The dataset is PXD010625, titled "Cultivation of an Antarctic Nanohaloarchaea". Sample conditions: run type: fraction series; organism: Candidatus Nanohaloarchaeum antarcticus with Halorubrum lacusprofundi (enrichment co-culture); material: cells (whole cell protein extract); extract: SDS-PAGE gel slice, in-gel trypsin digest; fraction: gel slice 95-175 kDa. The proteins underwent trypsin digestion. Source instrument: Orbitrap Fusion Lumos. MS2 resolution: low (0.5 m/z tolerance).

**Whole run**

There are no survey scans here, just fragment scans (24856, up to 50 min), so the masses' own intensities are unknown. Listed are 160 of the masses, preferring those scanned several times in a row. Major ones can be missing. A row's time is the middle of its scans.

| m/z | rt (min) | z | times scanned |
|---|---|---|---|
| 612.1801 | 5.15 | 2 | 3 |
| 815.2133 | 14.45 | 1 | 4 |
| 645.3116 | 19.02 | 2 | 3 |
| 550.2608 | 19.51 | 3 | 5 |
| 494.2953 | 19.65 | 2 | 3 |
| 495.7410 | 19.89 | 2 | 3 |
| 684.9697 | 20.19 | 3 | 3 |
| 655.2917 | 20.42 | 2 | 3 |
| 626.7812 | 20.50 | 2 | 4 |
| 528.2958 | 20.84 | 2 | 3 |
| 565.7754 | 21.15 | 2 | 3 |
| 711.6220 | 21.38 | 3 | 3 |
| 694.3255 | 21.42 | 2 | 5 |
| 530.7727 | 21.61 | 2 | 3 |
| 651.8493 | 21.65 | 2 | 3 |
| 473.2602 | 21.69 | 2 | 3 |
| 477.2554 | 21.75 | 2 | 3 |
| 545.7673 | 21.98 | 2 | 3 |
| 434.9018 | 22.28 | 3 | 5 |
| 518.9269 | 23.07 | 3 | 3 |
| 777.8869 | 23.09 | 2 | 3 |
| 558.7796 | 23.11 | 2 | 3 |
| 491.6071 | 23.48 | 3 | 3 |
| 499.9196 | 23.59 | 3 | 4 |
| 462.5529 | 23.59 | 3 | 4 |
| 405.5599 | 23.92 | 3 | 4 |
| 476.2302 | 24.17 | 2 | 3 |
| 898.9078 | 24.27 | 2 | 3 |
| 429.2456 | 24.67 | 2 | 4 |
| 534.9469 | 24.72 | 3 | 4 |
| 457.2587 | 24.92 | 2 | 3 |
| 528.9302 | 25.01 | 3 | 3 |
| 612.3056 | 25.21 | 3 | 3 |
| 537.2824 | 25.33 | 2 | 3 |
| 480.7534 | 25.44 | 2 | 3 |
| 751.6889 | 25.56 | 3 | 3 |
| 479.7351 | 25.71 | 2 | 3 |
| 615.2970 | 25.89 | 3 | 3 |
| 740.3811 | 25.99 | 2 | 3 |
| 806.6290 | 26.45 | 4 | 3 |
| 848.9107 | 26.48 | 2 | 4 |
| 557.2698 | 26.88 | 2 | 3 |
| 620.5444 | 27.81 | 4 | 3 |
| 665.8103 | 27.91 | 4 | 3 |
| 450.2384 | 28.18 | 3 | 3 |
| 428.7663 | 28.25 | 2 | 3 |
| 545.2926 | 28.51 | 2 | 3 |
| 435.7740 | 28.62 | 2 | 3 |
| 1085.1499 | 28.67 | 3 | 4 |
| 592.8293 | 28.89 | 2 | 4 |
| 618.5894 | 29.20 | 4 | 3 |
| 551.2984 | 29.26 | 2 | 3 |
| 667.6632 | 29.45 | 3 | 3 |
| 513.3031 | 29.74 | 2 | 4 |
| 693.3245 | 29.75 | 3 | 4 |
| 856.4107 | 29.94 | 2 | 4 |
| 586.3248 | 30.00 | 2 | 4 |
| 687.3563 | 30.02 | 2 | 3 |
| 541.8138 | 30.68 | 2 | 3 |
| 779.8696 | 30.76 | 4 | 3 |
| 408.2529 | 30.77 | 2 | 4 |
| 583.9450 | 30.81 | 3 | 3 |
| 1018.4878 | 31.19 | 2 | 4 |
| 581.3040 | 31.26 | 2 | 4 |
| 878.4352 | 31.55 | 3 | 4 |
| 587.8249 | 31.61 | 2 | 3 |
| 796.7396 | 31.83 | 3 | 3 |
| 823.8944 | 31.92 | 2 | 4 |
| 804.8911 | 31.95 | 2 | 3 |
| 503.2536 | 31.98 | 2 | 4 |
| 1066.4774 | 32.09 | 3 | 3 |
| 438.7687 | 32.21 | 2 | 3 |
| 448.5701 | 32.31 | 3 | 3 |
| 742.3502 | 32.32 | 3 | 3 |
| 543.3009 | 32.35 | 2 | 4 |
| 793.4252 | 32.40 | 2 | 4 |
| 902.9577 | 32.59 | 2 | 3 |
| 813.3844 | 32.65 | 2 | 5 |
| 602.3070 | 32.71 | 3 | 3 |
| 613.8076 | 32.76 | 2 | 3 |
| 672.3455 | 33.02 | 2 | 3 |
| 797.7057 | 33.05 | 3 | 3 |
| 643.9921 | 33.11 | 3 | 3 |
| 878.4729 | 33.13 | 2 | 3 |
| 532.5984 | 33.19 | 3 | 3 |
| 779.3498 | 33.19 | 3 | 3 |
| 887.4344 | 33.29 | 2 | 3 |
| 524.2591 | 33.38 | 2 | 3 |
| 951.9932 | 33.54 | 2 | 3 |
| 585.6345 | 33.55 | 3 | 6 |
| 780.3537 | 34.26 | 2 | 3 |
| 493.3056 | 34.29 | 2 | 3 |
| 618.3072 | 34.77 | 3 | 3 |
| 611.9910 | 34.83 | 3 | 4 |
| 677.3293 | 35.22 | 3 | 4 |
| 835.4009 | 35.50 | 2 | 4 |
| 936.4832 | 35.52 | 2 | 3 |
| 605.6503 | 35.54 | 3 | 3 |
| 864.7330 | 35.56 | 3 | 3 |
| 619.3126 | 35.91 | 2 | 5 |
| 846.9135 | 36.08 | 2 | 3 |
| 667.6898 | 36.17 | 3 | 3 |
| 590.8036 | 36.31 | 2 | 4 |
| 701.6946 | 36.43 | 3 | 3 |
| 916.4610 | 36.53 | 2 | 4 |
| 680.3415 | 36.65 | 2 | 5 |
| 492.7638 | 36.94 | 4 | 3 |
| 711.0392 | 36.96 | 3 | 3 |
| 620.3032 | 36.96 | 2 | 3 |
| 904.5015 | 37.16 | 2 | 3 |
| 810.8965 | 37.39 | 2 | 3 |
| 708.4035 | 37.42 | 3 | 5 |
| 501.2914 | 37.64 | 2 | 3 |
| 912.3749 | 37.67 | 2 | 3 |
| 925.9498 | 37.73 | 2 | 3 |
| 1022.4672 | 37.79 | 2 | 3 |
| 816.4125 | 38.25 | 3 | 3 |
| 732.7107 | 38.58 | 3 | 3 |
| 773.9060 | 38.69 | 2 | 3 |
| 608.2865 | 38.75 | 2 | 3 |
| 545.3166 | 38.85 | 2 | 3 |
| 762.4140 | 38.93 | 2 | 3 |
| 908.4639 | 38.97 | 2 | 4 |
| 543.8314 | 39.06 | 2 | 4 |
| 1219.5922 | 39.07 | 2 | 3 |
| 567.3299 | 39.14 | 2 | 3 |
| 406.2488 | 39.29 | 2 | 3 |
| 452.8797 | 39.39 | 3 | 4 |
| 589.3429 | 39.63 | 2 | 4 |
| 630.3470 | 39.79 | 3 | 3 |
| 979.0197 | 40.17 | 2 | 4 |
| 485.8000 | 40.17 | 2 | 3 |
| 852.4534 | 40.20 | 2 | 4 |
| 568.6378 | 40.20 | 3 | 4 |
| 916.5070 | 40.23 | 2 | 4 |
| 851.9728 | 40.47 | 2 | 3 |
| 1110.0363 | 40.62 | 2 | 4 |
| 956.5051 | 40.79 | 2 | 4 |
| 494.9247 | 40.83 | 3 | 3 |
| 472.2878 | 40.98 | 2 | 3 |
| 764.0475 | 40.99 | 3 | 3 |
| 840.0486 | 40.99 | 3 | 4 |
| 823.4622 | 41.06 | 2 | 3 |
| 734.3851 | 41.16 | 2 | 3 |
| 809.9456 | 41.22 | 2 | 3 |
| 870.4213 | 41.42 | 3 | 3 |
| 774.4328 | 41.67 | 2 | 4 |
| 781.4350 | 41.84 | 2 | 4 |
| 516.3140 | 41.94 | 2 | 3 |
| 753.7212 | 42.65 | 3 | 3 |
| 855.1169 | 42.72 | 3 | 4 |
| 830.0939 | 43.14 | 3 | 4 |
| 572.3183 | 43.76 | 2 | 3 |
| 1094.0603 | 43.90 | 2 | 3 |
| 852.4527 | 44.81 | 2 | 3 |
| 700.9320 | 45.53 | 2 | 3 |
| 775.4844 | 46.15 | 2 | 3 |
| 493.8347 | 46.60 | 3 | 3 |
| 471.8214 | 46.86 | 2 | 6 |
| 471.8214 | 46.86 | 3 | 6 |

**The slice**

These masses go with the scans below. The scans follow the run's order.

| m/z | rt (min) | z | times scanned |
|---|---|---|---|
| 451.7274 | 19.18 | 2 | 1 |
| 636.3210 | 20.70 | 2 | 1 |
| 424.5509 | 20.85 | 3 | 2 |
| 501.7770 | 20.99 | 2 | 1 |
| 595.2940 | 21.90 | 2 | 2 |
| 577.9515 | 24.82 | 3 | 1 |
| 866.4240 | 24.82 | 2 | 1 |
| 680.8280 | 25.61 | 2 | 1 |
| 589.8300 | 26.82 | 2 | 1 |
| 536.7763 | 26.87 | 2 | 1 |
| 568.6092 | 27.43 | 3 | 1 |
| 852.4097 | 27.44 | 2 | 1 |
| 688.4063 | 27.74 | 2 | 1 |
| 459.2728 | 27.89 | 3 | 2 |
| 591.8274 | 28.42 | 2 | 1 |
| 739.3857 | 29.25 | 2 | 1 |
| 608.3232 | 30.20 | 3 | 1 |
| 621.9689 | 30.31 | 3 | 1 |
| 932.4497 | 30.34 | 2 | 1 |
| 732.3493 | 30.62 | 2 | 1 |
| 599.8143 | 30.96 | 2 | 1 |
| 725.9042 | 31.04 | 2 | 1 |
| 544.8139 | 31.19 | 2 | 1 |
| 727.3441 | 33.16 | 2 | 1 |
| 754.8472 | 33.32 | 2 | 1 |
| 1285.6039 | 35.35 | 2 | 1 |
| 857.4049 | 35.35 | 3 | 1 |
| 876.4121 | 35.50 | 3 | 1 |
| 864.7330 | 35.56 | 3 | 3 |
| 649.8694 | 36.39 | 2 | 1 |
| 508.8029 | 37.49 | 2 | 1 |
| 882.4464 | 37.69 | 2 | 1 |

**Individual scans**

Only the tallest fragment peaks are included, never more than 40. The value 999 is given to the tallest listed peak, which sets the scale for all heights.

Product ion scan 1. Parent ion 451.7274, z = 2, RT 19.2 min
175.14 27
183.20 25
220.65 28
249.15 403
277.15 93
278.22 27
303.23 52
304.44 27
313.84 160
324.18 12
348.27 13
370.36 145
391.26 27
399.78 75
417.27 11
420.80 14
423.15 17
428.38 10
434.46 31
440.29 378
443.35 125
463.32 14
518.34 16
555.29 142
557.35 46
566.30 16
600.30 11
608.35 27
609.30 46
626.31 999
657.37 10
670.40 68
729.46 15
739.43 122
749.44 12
Interpretation: YIADHGAR [very strong]
Fragment assignments:
y1: 175.14
y3: 303.23
y4: 440.29
y4++: 220.65
y5: 555.29
y6: 626.31
y6++: 313.84
y7: 739.43
y7++: 370.36
b2: 277.15
b5: 600.30
b6: 657.37
y6-H2O: 608.35
y6-NH3: 609.30
a2: 249.15

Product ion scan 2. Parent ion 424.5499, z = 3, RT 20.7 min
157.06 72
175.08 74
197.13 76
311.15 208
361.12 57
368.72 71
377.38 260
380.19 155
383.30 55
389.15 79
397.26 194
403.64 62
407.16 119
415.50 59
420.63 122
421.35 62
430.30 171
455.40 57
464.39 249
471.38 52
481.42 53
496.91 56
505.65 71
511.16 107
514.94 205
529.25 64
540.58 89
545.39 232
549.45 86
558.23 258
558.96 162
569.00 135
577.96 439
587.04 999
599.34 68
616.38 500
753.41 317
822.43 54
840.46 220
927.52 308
Interpretation: VGSTSSHADAIAR [very strong]
Fragment assignments:
y1: 175.08
y4: 430.30
y5: 545.39
y6: 616.38
y7: 753.41
y7++: 377.38
y8: 840.46
y8++: 420.63
y9: 927.52
y9++: 464.39
y10++: 514.94
y11++: 558.23
y12++: 587.04
y6-NH3: 599.34
y8-H2O: 822.43
y9-H2O++: 455.40
y12-H2O++: 577.96
b12-H2O++: 540.58
b12++ or y11-H2O++: 549.45

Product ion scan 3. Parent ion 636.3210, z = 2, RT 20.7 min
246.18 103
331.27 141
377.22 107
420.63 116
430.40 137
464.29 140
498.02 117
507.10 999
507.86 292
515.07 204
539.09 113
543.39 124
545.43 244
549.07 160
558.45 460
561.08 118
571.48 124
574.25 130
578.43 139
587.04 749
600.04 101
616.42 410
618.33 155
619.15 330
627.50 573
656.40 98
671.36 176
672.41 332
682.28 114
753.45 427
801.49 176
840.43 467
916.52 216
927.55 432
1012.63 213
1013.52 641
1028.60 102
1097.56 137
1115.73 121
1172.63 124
Same neutral mass as scan 2, at another charge and at about the same time. Recurring here: scan 2's y7, y7++, y8, y9, y9++, y10++, y11++ and y12++.
Interpretation: VGSTSSHADAIAR [very strong]
Fragment assignments:
y2: 246.18
y4: 430.40
y5: 545.43
y6: 616.42
y7: 753.45
y7++: 377.22
y8: 840.43
y9: 927.55
y9++: 464.29
y10: 1028.60
y10++: 515.07
y11: 1115.73
y11++: 558.45
y12: 1172.63
y12++: 587.04
b7: 656.40
b12: 1097.56
precursor-H2O++: 627.50

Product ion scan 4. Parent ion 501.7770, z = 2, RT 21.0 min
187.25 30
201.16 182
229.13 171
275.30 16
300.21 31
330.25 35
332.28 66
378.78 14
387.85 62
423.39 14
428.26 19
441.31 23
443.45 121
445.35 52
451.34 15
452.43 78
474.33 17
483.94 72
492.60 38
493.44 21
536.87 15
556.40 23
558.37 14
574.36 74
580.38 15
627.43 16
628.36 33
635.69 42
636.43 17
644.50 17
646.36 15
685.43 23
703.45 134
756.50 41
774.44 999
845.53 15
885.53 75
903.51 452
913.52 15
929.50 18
Interpretation: VEAEELGKK [very strong]
Fragment assignments:
y3: 332.28
y4: 445.35
y5: 574.36
y6: 703.45
y7: 774.44
y7++: 387.85
y8: 903.51
y8++: 452.43
b2: 229.13
b3: 300.21
y5-H2O: 556.40
y6-H2O: 685.43
y7-H2O: 756.50
y8-H2O: 885.53
y8-H2O++: 443.45
a2: 201.16

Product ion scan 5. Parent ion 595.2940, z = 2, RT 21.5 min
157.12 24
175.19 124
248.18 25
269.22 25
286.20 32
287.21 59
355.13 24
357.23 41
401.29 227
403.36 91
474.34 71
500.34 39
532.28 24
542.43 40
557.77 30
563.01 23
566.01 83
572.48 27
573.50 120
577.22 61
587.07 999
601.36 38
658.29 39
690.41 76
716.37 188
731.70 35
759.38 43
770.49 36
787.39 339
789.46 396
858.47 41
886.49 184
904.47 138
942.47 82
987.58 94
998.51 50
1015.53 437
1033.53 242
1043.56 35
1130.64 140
Interpretation: REDVTGEVER [very strong]
Fragment assignments:
y1: 175.19
y3: 403.36
y4: 532.28
y6: 690.41
y7: 789.46
y8: 904.47
y9: 1033.53
b3: 401.29
b4: 500.34
b5: 601.36
b6: 658.29
b7: 787.39
b8: 886.49
b9: 1015.53
y1-H2O: 157.12
y2-NH3: 287.21
b2-NH3: 269.22
b7-NH3: 770.49
b9-NH3: 998.51
a7: 759.38
a8: 858.47
a9: 987.58

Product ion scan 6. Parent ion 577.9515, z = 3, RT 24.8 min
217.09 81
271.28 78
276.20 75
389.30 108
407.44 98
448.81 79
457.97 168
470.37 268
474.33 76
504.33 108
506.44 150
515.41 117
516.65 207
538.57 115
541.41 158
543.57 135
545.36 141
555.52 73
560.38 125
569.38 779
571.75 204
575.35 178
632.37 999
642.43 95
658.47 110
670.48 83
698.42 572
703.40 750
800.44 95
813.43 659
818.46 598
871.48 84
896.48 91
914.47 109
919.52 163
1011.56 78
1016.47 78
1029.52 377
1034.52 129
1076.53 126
Interpretation: LREAVEDTDAGADIEK [very strong]
Fragment assignments:
y2: 276.20
y3: 389.30
y4: 504.33
y5: 575.35
y6: 632.37
y7: 703.40
y8: 818.46
y9: 919.52
y10: 1034.52
b4: 470.37
b5: 569.38
b6: 698.42
b7: 813.43
b7++: 407.44
b8: 914.47
b8++: 457.97
b9: 1029.52
b9++: 515.41
y8-H2O: 800.44
y10-H2O: 1016.47
y13-H2O++: 658.47
b8-H2O: 896.48
b8-H2O++: 448.81
b9-H2O: 1011.56
b9-H2O++: 506.44
a5: 541.41
a6: 670.48

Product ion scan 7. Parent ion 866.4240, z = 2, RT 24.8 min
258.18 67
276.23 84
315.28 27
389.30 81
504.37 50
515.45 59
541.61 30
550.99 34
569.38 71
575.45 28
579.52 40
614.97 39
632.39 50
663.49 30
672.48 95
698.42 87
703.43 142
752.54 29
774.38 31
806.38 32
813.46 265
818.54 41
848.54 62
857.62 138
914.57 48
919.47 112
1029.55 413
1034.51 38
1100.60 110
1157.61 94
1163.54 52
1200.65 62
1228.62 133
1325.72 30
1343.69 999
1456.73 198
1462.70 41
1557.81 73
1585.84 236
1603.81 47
Same neutral mass as scan 6, in a different charge state and at about the same time. The peaks in common include that scan's y3, y4, y5, y6, y7, y8, y9 and y10.
Interpretation: LREAVEDTDAGADIEK [very strong]
Fragment assignments:
y2: 276.23
y3: 389.30
y4: 504.37
y5: 575.45
y6: 632.39
y7: 703.43
y8: 818.54
y9: 919.47
y10: 1034.51
y11: 1163.54
y14: 1462.70
b5: 569.38
b6: 698.42
b7: 813.46
b8: 914.57
b9: 1029.55
b9++: 515.45
b10: 1100.60
b10++: 550.99
b11: 1157.61
b11++: 579.52
b12: 1228.62
b12++: 614.97
b13: 1343.69
b13++: 672.48
b14: 1456.73
b15: 1585.84
y2-H2O: 258.18
b13-H2O: 1325.72
a12: 1200.65
a15: 1557.81
precursor-H2O++: 857.62

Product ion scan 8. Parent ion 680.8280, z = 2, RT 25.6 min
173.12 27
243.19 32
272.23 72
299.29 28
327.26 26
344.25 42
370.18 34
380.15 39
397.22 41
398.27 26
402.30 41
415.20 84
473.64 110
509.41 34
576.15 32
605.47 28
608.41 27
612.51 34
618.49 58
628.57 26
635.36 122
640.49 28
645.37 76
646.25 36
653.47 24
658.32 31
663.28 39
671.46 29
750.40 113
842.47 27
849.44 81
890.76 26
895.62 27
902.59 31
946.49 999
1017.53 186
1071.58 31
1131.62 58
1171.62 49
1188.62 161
Interpretation: TAGNAPVDYAEPR [very strong]
Fragment assignments:
y2: 272.23
y5: 635.36
y6: 750.40
y7: 849.44
y8: 946.49
y8++: 473.64
y9: 1017.53
y9++: 509.41
y10: 1131.62
y11: 1188.62
b2: 173.12
b4: 344.25
b5: 415.20
y11-NH3: 1171.62
b4-NH3: 327.26
b5-H2O: 397.22
b11-H2O: 1071.58

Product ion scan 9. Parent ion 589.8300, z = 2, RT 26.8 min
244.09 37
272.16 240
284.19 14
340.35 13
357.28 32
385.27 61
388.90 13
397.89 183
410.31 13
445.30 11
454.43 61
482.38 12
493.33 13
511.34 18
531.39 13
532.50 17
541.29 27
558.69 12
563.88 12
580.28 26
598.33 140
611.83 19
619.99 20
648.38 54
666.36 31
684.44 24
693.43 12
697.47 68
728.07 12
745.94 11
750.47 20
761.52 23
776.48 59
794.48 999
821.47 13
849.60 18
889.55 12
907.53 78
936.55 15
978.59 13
Interpretation: GDVLPVGGVTHK [very strong]
Fragment assignments:
y2: 284.19
y5: 541.29
y6: 598.33
y7: 697.47
y8: 794.48
y8++: 397.89
y9: 907.53
b3: 272.16
y6-H2O: 580.28
a3: 244.09
a4: 357.28

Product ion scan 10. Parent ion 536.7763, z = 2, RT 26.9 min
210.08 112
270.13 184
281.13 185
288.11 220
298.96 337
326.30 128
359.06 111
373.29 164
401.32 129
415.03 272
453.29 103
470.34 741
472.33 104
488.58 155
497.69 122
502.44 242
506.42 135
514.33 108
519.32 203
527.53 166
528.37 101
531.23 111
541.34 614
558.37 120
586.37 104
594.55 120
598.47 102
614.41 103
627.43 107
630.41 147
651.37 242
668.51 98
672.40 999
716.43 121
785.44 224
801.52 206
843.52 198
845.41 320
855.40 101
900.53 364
Interpretation: ATDIMAPPTR [very strong]
Fragment assignments:
y3: 373.29
y4: 470.34
y5: 541.34
y6: 672.40
y7: 785.44
y8: 900.53
b3: 288.11
b4: 401.32
y4-NH3: 453.29
b3-H2O: 270.13
b5-H2O: 514.33

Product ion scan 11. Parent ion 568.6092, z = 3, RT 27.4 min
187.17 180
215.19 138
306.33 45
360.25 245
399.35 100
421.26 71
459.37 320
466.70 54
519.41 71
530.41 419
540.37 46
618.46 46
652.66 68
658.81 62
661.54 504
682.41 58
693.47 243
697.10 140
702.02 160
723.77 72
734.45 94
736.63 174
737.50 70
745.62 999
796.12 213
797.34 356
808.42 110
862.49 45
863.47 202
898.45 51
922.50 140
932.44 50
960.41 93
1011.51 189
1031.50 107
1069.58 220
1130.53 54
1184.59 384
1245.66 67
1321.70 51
Interpretation: ITPAHDFNDYAVGQR [very strong]
Fragment assignments:
y3: 360.25
y4: 459.37
y5: 530.41
y6: 693.47
y7: 808.42
y8: 922.50
y9: 1069.58
y10: 1184.59
y11: 1321.70
y11++: 661.54
y12++: 697.10
y13++: 745.62
y14++: 796.12
b2: 215.19
b9: 1011.51
b11: 1245.66
y13-H2O++: 736.63
a2: 187.17

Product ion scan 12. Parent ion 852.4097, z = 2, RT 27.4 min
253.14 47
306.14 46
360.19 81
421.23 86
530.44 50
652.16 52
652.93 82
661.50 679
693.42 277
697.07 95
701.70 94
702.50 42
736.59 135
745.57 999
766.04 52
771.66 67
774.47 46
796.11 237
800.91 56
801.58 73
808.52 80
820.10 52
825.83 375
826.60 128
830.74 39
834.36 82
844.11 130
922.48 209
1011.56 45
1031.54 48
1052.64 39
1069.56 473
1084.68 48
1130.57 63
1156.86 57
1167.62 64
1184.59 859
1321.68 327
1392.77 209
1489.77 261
The same neutral mass as scan 11, in a different charge state and at about the same time. Shared peaks include scan 11's y8, y9, y10, y11, y11++, y12++, y13++ and y14++.
Interpretation: ITPAHDFNDYAVGQR [very strong]
Fragment assignments:
y3: 360.19
y5: 530.44
y6: 693.42
y7: 808.52
y8: 922.48
y9: 1069.56
y10: 1184.59
y11: 1321.68
y11++: 661.50
y12: 1392.77
y12++: 697.07
y13: 1489.77
y13++: 745.57
y14++: 796.11
b9: 1011.56
b13++: 701.70
y9-NH3: 1052.64
y10-NH3: 1167.62
y13-H2O++: 736.59

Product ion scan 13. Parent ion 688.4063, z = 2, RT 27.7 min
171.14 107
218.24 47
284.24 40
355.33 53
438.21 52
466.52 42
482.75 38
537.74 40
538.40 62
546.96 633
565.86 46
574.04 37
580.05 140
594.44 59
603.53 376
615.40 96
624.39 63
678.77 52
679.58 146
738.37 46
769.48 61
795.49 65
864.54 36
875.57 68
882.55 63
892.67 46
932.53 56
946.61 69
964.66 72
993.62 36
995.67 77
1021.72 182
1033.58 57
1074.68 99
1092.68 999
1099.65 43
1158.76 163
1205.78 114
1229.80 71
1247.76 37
Interpretation: AVLPLIREEHAK [very strong]
Fragment assignments:
y2: 218.24
y3: 355.33
y6: 769.48
y7: 882.55
y8: 995.67
y9: 1092.68
y9++: 546.96
y10: 1205.78
y10++: 603.53
b2: 171.14
b3: 284.24
b8: 892.67
b9: 1021.72
b10: 1158.76
b10++: 580.05
b11: 1229.80
b11++: 615.40
y7-H2O: 864.54
y9-H2O: 1074.68
y10-H2O++: 594.44
b8-NH3: 875.57
a5: 466.52
a9: 993.62
precursor-H2O++: 679.58

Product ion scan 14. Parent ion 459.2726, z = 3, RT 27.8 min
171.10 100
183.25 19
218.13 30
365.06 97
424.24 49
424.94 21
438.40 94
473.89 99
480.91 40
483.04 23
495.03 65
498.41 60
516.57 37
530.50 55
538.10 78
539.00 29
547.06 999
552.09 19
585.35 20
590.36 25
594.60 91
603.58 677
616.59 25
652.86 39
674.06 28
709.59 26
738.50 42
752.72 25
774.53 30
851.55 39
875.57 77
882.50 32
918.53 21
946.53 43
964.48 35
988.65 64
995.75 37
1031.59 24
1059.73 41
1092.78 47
The same neutral mass as scan 13, at another charge and at about the same time. Recurring here: scan 13's b2, y2, y7, y8, y9, y9++ and y10++.
Interpretation: AVLPLIREEHAK [very strong]
Fragment assignments:
y2: 218.13
y7: 882.50
y8: 995.75
y8++: 498.41
y9: 1092.78
y9++: 547.06
y9+++: 365.06
y10++: 603.58
b2: 171.10
y10-H2O++: 594.60
b8-NH3: 875.57

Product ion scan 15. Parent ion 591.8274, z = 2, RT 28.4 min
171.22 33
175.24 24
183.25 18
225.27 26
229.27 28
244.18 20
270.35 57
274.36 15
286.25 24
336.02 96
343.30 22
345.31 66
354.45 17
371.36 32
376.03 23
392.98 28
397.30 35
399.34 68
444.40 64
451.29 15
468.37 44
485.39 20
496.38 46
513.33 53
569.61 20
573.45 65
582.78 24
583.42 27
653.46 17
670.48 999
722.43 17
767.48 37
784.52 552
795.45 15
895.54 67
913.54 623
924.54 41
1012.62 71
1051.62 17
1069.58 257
Interpretation: LGVENPEVAVR [very strong]
Fragment assignments:
y1: 175.24
y2: 274.36
y3: 345.31
y4: 444.40
y5: 573.45
y6: 670.48
y6++: 336.02
y7: 784.52
y7++: 392.98
y8: 913.54
y9: 1012.62
y10: 1069.58
b2: 171.22
b3: 270.35
b4: 399.34
b5: 513.33
y6-NH3: 653.46
y7-NH3: 767.48
y8-H2O: 895.54
y10-H2O: 1051.62
b5-NH3: 496.38
b7-NH3: 722.43
a4: 371.36

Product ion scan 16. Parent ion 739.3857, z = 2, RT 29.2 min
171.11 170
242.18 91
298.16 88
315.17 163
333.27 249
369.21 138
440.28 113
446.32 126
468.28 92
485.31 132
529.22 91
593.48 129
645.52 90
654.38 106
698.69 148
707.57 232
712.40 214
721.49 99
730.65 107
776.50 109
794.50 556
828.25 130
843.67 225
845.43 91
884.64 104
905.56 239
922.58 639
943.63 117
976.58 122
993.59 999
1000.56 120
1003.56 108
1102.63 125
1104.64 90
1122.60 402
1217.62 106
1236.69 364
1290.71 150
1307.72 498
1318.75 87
Interpretation: AVANEANSNFISIK [strong]
Fragment assignments:
y6: 721.49
y8: 922.58
y9: 993.59
y10: 1122.60
y11: 1236.69
y12: 1307.72
y12++: 654.38
b2: 171.11
b3: 242.18
b5: 485.31
y8-NH3: 905.56
y9-NH3: 976.58
y10-H2O: 1104.64
y12-NH3: 1290.71
y12-H2O++: 645.52
b5-NH3: 468.28
b10-H2O: 1000.56
precursor-H2O++: 730.65

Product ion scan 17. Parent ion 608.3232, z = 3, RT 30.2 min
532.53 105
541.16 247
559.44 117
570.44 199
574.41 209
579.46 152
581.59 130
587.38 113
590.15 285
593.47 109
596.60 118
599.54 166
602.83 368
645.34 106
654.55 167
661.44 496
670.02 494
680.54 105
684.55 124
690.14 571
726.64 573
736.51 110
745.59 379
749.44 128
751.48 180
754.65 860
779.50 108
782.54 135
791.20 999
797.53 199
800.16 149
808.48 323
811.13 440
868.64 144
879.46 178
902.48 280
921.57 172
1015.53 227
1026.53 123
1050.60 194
Interpretation: SDIEAEKELFSGTVK(me)R [moderate]; else SDIEAEKELFSGTVKR(me) [very weak]
The doubt is over which residue is modified.
Fragment assignments (best match):
y5: 574.41
y6: 661.44
y7: 808.48
y8: 921.57
y9: 1050.60
y10++: 590.15
y11++: 654.55
y12++: 690.14
y13++: 754.65
y14++: 811.13
y15++: 868.64
b6: 645.34
b8: 902.48
b9: 1015.53

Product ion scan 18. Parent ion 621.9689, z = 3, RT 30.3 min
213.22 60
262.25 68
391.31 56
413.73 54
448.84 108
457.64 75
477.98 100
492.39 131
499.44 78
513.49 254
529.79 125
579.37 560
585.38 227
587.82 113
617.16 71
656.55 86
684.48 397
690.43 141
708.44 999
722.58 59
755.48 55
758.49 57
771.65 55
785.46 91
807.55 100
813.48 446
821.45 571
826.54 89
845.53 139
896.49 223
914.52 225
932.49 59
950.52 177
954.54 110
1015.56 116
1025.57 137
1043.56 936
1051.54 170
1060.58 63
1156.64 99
Interpretation: ERLDAVETEIESTESR [very strong]
Fragment assignments:
y2: 262.25
y3: 391.31
y4: 492.39
y5: 579.37
y6: 708.44
y7: 821.45
y8: 950.52
y9: 1051.54
b5: 585.38
b6: 684.48
b7: 813.48
b8: 914.52
b9: 1043.56
b10: 1156.64
b15++: 845.53
y6-H2O: 690.43
y8-H2O: 932.49
b8-H2O: 896.49
b8-H2O++: 448.84
b9-H2O: 1025.57
b9-H2O++: 513.49
a7: 785.46

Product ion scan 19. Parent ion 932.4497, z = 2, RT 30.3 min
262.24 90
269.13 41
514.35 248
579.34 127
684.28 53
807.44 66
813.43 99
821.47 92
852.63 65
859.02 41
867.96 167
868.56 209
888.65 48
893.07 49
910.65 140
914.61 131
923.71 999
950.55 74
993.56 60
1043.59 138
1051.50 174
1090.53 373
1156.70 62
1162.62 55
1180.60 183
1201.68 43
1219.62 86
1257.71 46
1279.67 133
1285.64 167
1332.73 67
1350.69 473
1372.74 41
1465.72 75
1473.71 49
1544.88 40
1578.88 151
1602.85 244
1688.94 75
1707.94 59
The same neutral mass as scan 18, at another charge and at about the same time. The peaks in common include that scan's b8, b9, b10, y2, y5, y7, y8 and y9.
Interpretation: ERLDAVETEIESTESR [very strong]
Fragment assignments:
y2: 262.24
y5: 579.34
y7: 821.47
y8: 950.55
y9: 1051.50
y10: 1180.60
y11: 1279.67
y12: 1350.69
y13: 1465.72
y14: 1578.88
y15++: 867.96
b4: 514.35
b7: 813.43
b8: 914.61
b9: 1043.59
b10: 1156.70
b11: 1285.64
b12: 1372.74
b13: 1473.71
b14: 1602.85
y10-H2O: 1162.62
y12-H2O: 1332.73
y15-H2O++: 859.02
b2-NH3: 269.13
a11: 1257.71
precursor-H2O++: 923.71

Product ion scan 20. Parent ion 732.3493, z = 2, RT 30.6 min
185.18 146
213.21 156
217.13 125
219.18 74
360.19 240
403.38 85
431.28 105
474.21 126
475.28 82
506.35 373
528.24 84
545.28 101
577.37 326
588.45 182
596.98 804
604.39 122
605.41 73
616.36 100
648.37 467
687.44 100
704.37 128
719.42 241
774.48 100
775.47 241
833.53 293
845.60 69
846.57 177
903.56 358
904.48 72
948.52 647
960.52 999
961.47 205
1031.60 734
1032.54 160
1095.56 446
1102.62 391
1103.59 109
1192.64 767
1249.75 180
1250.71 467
Interpretation: GDVPFDNAAAPYAR [very strong]
Fragment assignments:
y4: 506.35
y5: 577.37
y6: 648.37
y7: 719.42
y7++: 360.19
y8: 833.53
y9: 948.52
y10: 1095.56
y11: 1192.64
y11++: 596.98

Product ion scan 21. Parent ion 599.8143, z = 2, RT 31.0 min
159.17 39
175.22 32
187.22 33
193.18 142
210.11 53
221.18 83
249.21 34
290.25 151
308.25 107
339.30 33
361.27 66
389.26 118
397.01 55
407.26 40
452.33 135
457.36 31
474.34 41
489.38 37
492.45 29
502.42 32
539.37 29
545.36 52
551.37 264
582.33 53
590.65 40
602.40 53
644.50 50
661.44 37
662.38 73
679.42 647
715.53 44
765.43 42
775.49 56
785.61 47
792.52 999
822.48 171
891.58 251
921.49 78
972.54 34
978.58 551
Interpretation: GYSVLQVNYR [very strong]
Fragment assignments:
y1: 175.22
y3: 452.33
y4: 551.37
y5: 679.42
y6: 792.52
y6++: 397.01
y7: 891.58
y8: 978.58
b2: 221.18
b3: 308.25
b4: 407.26
y5-H2O: 661.44
y5-NH3: 662.38
y6-NH3: 775.49
b3-H2O: 290.25
b4-H2O: 389.26
b5-H2O: 502.42
a2: 193.18
a5: 492.45

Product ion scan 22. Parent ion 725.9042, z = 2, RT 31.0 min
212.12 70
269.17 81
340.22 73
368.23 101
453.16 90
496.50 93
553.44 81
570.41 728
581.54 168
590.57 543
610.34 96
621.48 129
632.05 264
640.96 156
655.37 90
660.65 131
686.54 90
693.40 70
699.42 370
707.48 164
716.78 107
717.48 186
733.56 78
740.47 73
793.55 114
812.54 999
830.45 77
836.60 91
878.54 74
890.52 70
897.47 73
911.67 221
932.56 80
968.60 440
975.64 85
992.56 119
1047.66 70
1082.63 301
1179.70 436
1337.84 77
Interpretation: IGTPNGVLEPGQLR [very strong]
Fragment assignments:
y5: 570.41
y6: 699.42
y7: 812.54
y8: 911.67
y9: 968.60
y10: 1082.63
y11: 1179.70
y11++: 590.57
y12++: 640.96
y13: 1337.84
y5-NH3: 553.44
y11-H2O++: 581.54
y12-H2O++: 632.05
y13-H2O++: 660.65
b7-H2O: 621.48
precursor-H2O++: 716.78

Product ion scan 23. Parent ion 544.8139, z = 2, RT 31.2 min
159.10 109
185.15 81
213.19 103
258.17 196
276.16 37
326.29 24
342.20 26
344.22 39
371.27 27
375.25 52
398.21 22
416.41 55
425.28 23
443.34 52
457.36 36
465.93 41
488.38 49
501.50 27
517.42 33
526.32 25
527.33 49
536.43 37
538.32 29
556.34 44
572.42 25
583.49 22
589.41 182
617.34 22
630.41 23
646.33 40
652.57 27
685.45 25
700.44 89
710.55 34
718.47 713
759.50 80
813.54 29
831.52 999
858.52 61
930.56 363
Interpretation: SAVIETLVEK [very strong]
Fragment assignments:
y2: 276.16
y3: 375.25
y4: 488.38
y5: 589.41
y6: 718.47
y7: 831.52
y7++: 416.41
y8: 930.56
y8++: 465.93
y9++: 501.50
b2: 159.10
b3: 258.17
b4: 371.27
y5-NH3: 572.42
y6-H2O: 700.44

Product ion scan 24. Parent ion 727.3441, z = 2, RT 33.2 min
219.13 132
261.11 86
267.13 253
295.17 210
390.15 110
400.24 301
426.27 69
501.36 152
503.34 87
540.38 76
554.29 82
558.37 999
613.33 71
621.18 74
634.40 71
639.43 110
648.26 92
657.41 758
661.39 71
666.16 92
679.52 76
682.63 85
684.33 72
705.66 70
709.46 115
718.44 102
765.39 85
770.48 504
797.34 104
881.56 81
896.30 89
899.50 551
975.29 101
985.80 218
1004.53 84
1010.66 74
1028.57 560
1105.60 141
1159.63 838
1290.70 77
Interpretation: YMMEEIVGTPAGR [very strong]
Fragment assignments:
y4: 400.24
y5: 501.36
y6: 558.37
y7: 657.41
y8: 770.48
y9: 899.50
y10: 1028.57
y11: 1159.63
y12: 1290.70
b2: 295.17
b3: 426.27
b5: 684.33
b6: 797.34
b7: 896.30
y6-H2O: 540.38
y7-H2O: 639.43
y9-H2O: 881.56
y10-H2O: 1010.66
b5-H2O: 666.16
a2: 267.13
precursor-H2O++: 718.44

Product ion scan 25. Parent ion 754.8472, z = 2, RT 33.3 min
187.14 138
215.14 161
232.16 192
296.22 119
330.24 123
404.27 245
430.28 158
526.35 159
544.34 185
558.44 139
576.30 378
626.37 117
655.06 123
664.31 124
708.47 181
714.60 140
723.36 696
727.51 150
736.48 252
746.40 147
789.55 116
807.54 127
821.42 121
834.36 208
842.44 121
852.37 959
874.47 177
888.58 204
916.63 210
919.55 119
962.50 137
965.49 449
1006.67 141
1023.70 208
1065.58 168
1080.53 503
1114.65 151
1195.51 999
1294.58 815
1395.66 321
Interpretation: ITVDDIEFGDGDGR [very strong]
Fragment assignments:
y2: 232.16
y4: 404.27
y6: 576.30
y7: 723.36
y8: 852.37
y9: 965.49
y10: 1080.53
y11: 1195.51
y12: 1294.58
y13: 1395.66
b2: 215.14
b5: 544.34
y3-NH3: 330.24
y8-H2O: 834.36
b3-H2O: 296.22
b5-H2O: 526.35
a2: 187.14
a9: 962.50

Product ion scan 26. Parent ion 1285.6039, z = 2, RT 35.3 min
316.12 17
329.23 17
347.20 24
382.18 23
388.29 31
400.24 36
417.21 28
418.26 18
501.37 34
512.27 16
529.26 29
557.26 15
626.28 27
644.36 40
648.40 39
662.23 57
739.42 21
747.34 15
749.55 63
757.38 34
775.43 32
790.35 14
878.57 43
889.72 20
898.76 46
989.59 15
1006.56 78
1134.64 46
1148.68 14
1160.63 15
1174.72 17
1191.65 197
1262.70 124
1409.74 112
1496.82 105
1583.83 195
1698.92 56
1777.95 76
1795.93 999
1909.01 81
Interpretation: SSATAEDLPDSSFAGQQETFLNVR [very strong]
Fragment assignments:
y3: 388.29
y4: 501.37
y5: 648.40
y6: 749.55
y7: 878.57
y8: 1006.56
y9: 1134.64
y10: 1191.65
y11: 1262.70
y12: 1409.74
y13: 1496.82
y14: 1583.83
y15: 1698.92
y16: 1795.93
y16++: 898.76
y17: 1909.01
b4: 347.20
b7: 662.23
b8: 775.43
y8-NH3: 989.59
y16-H2O: 1777.95
y16-H2O++: 889.72
b4-H2O: 329.23
b5-H2O: 400.24
b6-H2O: 529.26
b7-H2O: 644.36
b8-H2O: 757.38

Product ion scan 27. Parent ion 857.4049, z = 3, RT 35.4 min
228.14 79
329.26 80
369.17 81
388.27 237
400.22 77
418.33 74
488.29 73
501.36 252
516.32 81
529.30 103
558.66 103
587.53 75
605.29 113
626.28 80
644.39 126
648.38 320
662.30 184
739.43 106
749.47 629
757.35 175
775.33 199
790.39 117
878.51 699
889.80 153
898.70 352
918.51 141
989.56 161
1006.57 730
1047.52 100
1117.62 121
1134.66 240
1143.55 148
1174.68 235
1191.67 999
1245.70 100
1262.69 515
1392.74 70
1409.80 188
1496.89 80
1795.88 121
The same neutral mass as scan 26, in a different charge state and at about the same time. Recurring here: that scan's y8, y9, y10, y11, y12, y13, y16 and y16++.
Interpretation: SSATAEDLPDSSFAGQQETFLNVR [very strong]
Fragment assignments:
y3: 388.27
y4: 501.36
y5: 648.38
y6: 749.47
y7: 878.51
y8: 1006.57
y9: 1134.66
y10: 1191.67
y11: 1262.69
y12: 1409.80
y13: 1496.89
y16: 1795.88
y16++: 898.70
b5: 418.33
b7: 662.30
b8: 775.33
y8-NH3: 989.56
y9-NH3: 1117.62
y10-NH3: 1174.68
y10-H2O++: 587.53
y11-NH3: 1245.70
y12-NH3: 1392.74
b3-H2O: 228.14
b4-H2O: 329.26
b5-H2O: 400.22
b6-H2O: 529.30
b7-H2O: 644.39
b8-H2O: 757.35
b12-H2O: 1143.55

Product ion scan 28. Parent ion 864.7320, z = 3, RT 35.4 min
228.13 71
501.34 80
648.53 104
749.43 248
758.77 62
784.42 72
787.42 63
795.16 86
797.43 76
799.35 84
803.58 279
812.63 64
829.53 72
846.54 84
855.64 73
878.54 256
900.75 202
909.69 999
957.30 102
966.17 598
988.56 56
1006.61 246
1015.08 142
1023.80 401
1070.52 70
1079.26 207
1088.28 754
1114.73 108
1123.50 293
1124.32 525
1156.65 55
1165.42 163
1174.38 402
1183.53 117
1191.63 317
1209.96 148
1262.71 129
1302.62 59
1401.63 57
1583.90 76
Relative to scan 26, the neutral mass is about 21.98 Da heavier. Shared peaks include that scan's y4, y5, y7, y8, y10, y11 and y14. Moved by the same mass, divided by the ion's charge: scan 26's y16++ to 909.69.
Interpretation: SSATAEDLPDSSFAGQQETFLNVR and a sodium ion in place of a proton (+21.982 Da), position not fixed by the fragments [strong]
Fragment assignments:
y4: 501.34
y5: 648.53
y7: 878.54
y8: 1006.61
y10: 1191.63
y11: 1262.71
y14: 1583.90
y16++: 909.69
y17++: 966.17
y18++: 1023.80
y19++: 1088.28
y20++: 1123.50
y21++: 1174.38
b12: 1183.53
b14: 1401.63
y8-H2O: 988.56
y16-H2O++: 900.75
y17-H2O++: 957.30
y19-H2O++: 1079.26
y20-H2O++: 1114.73
b3-H2O: 228.13
a13: 1302.62
y22++ or b23++: 1209.96

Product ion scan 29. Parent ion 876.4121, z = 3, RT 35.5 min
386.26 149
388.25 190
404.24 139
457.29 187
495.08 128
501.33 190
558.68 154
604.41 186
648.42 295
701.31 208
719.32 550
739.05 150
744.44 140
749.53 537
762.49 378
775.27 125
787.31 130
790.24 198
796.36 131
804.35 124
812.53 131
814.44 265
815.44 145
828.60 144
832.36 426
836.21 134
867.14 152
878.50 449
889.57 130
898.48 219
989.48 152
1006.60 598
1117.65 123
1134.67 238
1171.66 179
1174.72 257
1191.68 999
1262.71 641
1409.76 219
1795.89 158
Compared with scan 26, this peptide measures about 57.02 Da heavier. Shared peaks include scan 26's y7, y8, y9, y10, y11, y12, y16 and y16++. Shifted by that mass: scan 26's b4 to 404.24, b7 to 719.32, b8 to 832.36.
Interpretation: (cam)-SSATAEDLPDSSFAGQQETFLNVR [moderate]
Fragment assignments:
y3: 388.25
y4: 501.33
y5: 648.42
y6: 749.53
y7: 878.50
y8: 1006.60
y9: 1134.67
y10: 1191.68
y11: 1262.71
y12: 1409.76
y16: 1795.89
y16++: 898.48
b4: 404.24
b6: 604.41
b7: 719.32
b8: 832.36
y8-NH3: 989.48
y9-NH3: 1117.65
y10-NH3: 1174.72
y16-H2O++: 889.57
b4-H2O: 386.26
b5-H2O: 457.29
b7-H2O: 701.31
b8-H2O: 814.44
a8: 804.35
b8-H2O iso1: 815.44

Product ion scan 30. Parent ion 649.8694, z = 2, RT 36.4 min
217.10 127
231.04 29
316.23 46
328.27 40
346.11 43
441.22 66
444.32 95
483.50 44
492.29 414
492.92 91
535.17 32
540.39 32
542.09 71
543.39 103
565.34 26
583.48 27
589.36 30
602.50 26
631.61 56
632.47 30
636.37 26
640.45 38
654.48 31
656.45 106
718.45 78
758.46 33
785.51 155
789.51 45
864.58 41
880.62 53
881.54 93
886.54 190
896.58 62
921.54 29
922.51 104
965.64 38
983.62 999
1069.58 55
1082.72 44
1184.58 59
Interpretation: TDVPTELVGVLR [very strong]
Fragment assignments:
y4: 444.32
y5: 543.39
y6: 656.45
y7: 785.51
y8: 886.54
y9: 983.62
y9++: 492.29
y10: 1082.72
y10++: 542.09
b2: 217.10
b3: 316.23
y9-H2O: 965.64

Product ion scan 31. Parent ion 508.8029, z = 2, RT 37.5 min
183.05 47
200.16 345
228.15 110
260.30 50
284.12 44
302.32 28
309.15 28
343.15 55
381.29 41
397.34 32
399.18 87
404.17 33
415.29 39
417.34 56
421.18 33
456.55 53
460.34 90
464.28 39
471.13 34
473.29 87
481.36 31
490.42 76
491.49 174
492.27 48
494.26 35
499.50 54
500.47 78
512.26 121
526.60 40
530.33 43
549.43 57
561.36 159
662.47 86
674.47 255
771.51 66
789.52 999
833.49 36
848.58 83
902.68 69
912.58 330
Interpretation: NLDLTSILK [very strong]
Fragment assignments:
y2: 260.30
y4: 460.34
y5: 561.36
y6: 674.47
y7: 789.52
y8: 902.68
b2: 228.15
b3: 343.15
y7-H2O: 771.51
a2: 200.16

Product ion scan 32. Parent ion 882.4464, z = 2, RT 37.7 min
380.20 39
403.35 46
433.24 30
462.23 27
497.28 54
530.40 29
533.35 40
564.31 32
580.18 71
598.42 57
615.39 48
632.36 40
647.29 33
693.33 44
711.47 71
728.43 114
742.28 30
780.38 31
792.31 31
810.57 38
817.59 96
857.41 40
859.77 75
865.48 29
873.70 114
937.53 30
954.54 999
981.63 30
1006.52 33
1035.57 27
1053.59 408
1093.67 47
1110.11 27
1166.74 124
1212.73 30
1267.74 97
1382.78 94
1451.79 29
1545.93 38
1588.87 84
Interpretation: FAYDTVVPELPDEIR [weak]
Fragment assignments:
y10: 1166.74
y11: 1267.74
y12: 1382.78
y13: 1545.93
b4: 497.28
b5: 598.42
b5-H2O: 580.18
a8: 865.48
precursor-H2O++: 873.70

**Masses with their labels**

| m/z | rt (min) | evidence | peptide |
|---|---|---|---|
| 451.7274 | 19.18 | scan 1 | YIADHGAR |
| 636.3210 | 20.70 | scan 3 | VGSTSSHADAIAR |
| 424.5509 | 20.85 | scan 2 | VGSTSSHADAIAR |
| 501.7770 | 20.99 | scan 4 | VEAEELGKK |
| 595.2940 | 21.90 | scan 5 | REDVTGEVER |
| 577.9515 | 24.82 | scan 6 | LREAVEDTDAGADIEK |
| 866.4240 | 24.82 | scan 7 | LREAVEDTDAGADIEK |
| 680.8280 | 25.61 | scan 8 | TAGNAPVDYAEPR |
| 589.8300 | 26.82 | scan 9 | GDVLPVGGVTHK |
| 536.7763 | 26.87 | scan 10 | ATDIMAPPTR |
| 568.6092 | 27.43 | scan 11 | ITPAHDFNDYAVGQR |
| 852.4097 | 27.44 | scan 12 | ITPAHDFNDYAVGQR |
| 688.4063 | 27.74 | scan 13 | AVLPLIREEHAK |
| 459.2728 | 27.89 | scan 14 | AVLPLIREEHAK |
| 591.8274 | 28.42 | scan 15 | LGVENPEVAVR |
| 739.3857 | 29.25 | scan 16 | AVANEANSNFISIK |
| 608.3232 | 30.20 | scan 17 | SDIEAEKELFSGTVK(me)R (site uncertain) |
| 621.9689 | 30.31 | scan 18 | ERLDAVETEIESTESR |
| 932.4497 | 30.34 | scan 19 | ERLDAVETEIESTESR |
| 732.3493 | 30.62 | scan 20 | GDVPFDNAAAPYAR |
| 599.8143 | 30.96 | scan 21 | GYSVLQVNYR |
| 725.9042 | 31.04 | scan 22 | IGTPNGVLEPGQLR |
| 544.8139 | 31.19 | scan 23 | SAVIETLVEK |
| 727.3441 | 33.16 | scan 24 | YMMEEIVGTPAGR |
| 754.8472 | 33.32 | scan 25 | ITVDDIEFGDGDGR |
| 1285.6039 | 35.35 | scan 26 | SSATAEDLPDSSFAGQQETFLNVR |
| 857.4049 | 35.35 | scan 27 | SSATAEDLPDSSFAGQQETFLNVR |
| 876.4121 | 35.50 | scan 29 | (cam)-SSATAEDLPDSSFAGQQETFLNVR (uncertain) |
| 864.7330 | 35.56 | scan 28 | SSATAEDLPDSSFAGQQETFLNVR, carrying a sodium ion in place of a proton (+21.982 Da) at an undetermined site |
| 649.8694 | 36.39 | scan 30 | TDVPTELVGVLR |
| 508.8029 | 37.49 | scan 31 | NLDLTSILK |
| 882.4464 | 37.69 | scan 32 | FAYDTVVPELPDEIR (only a guess) |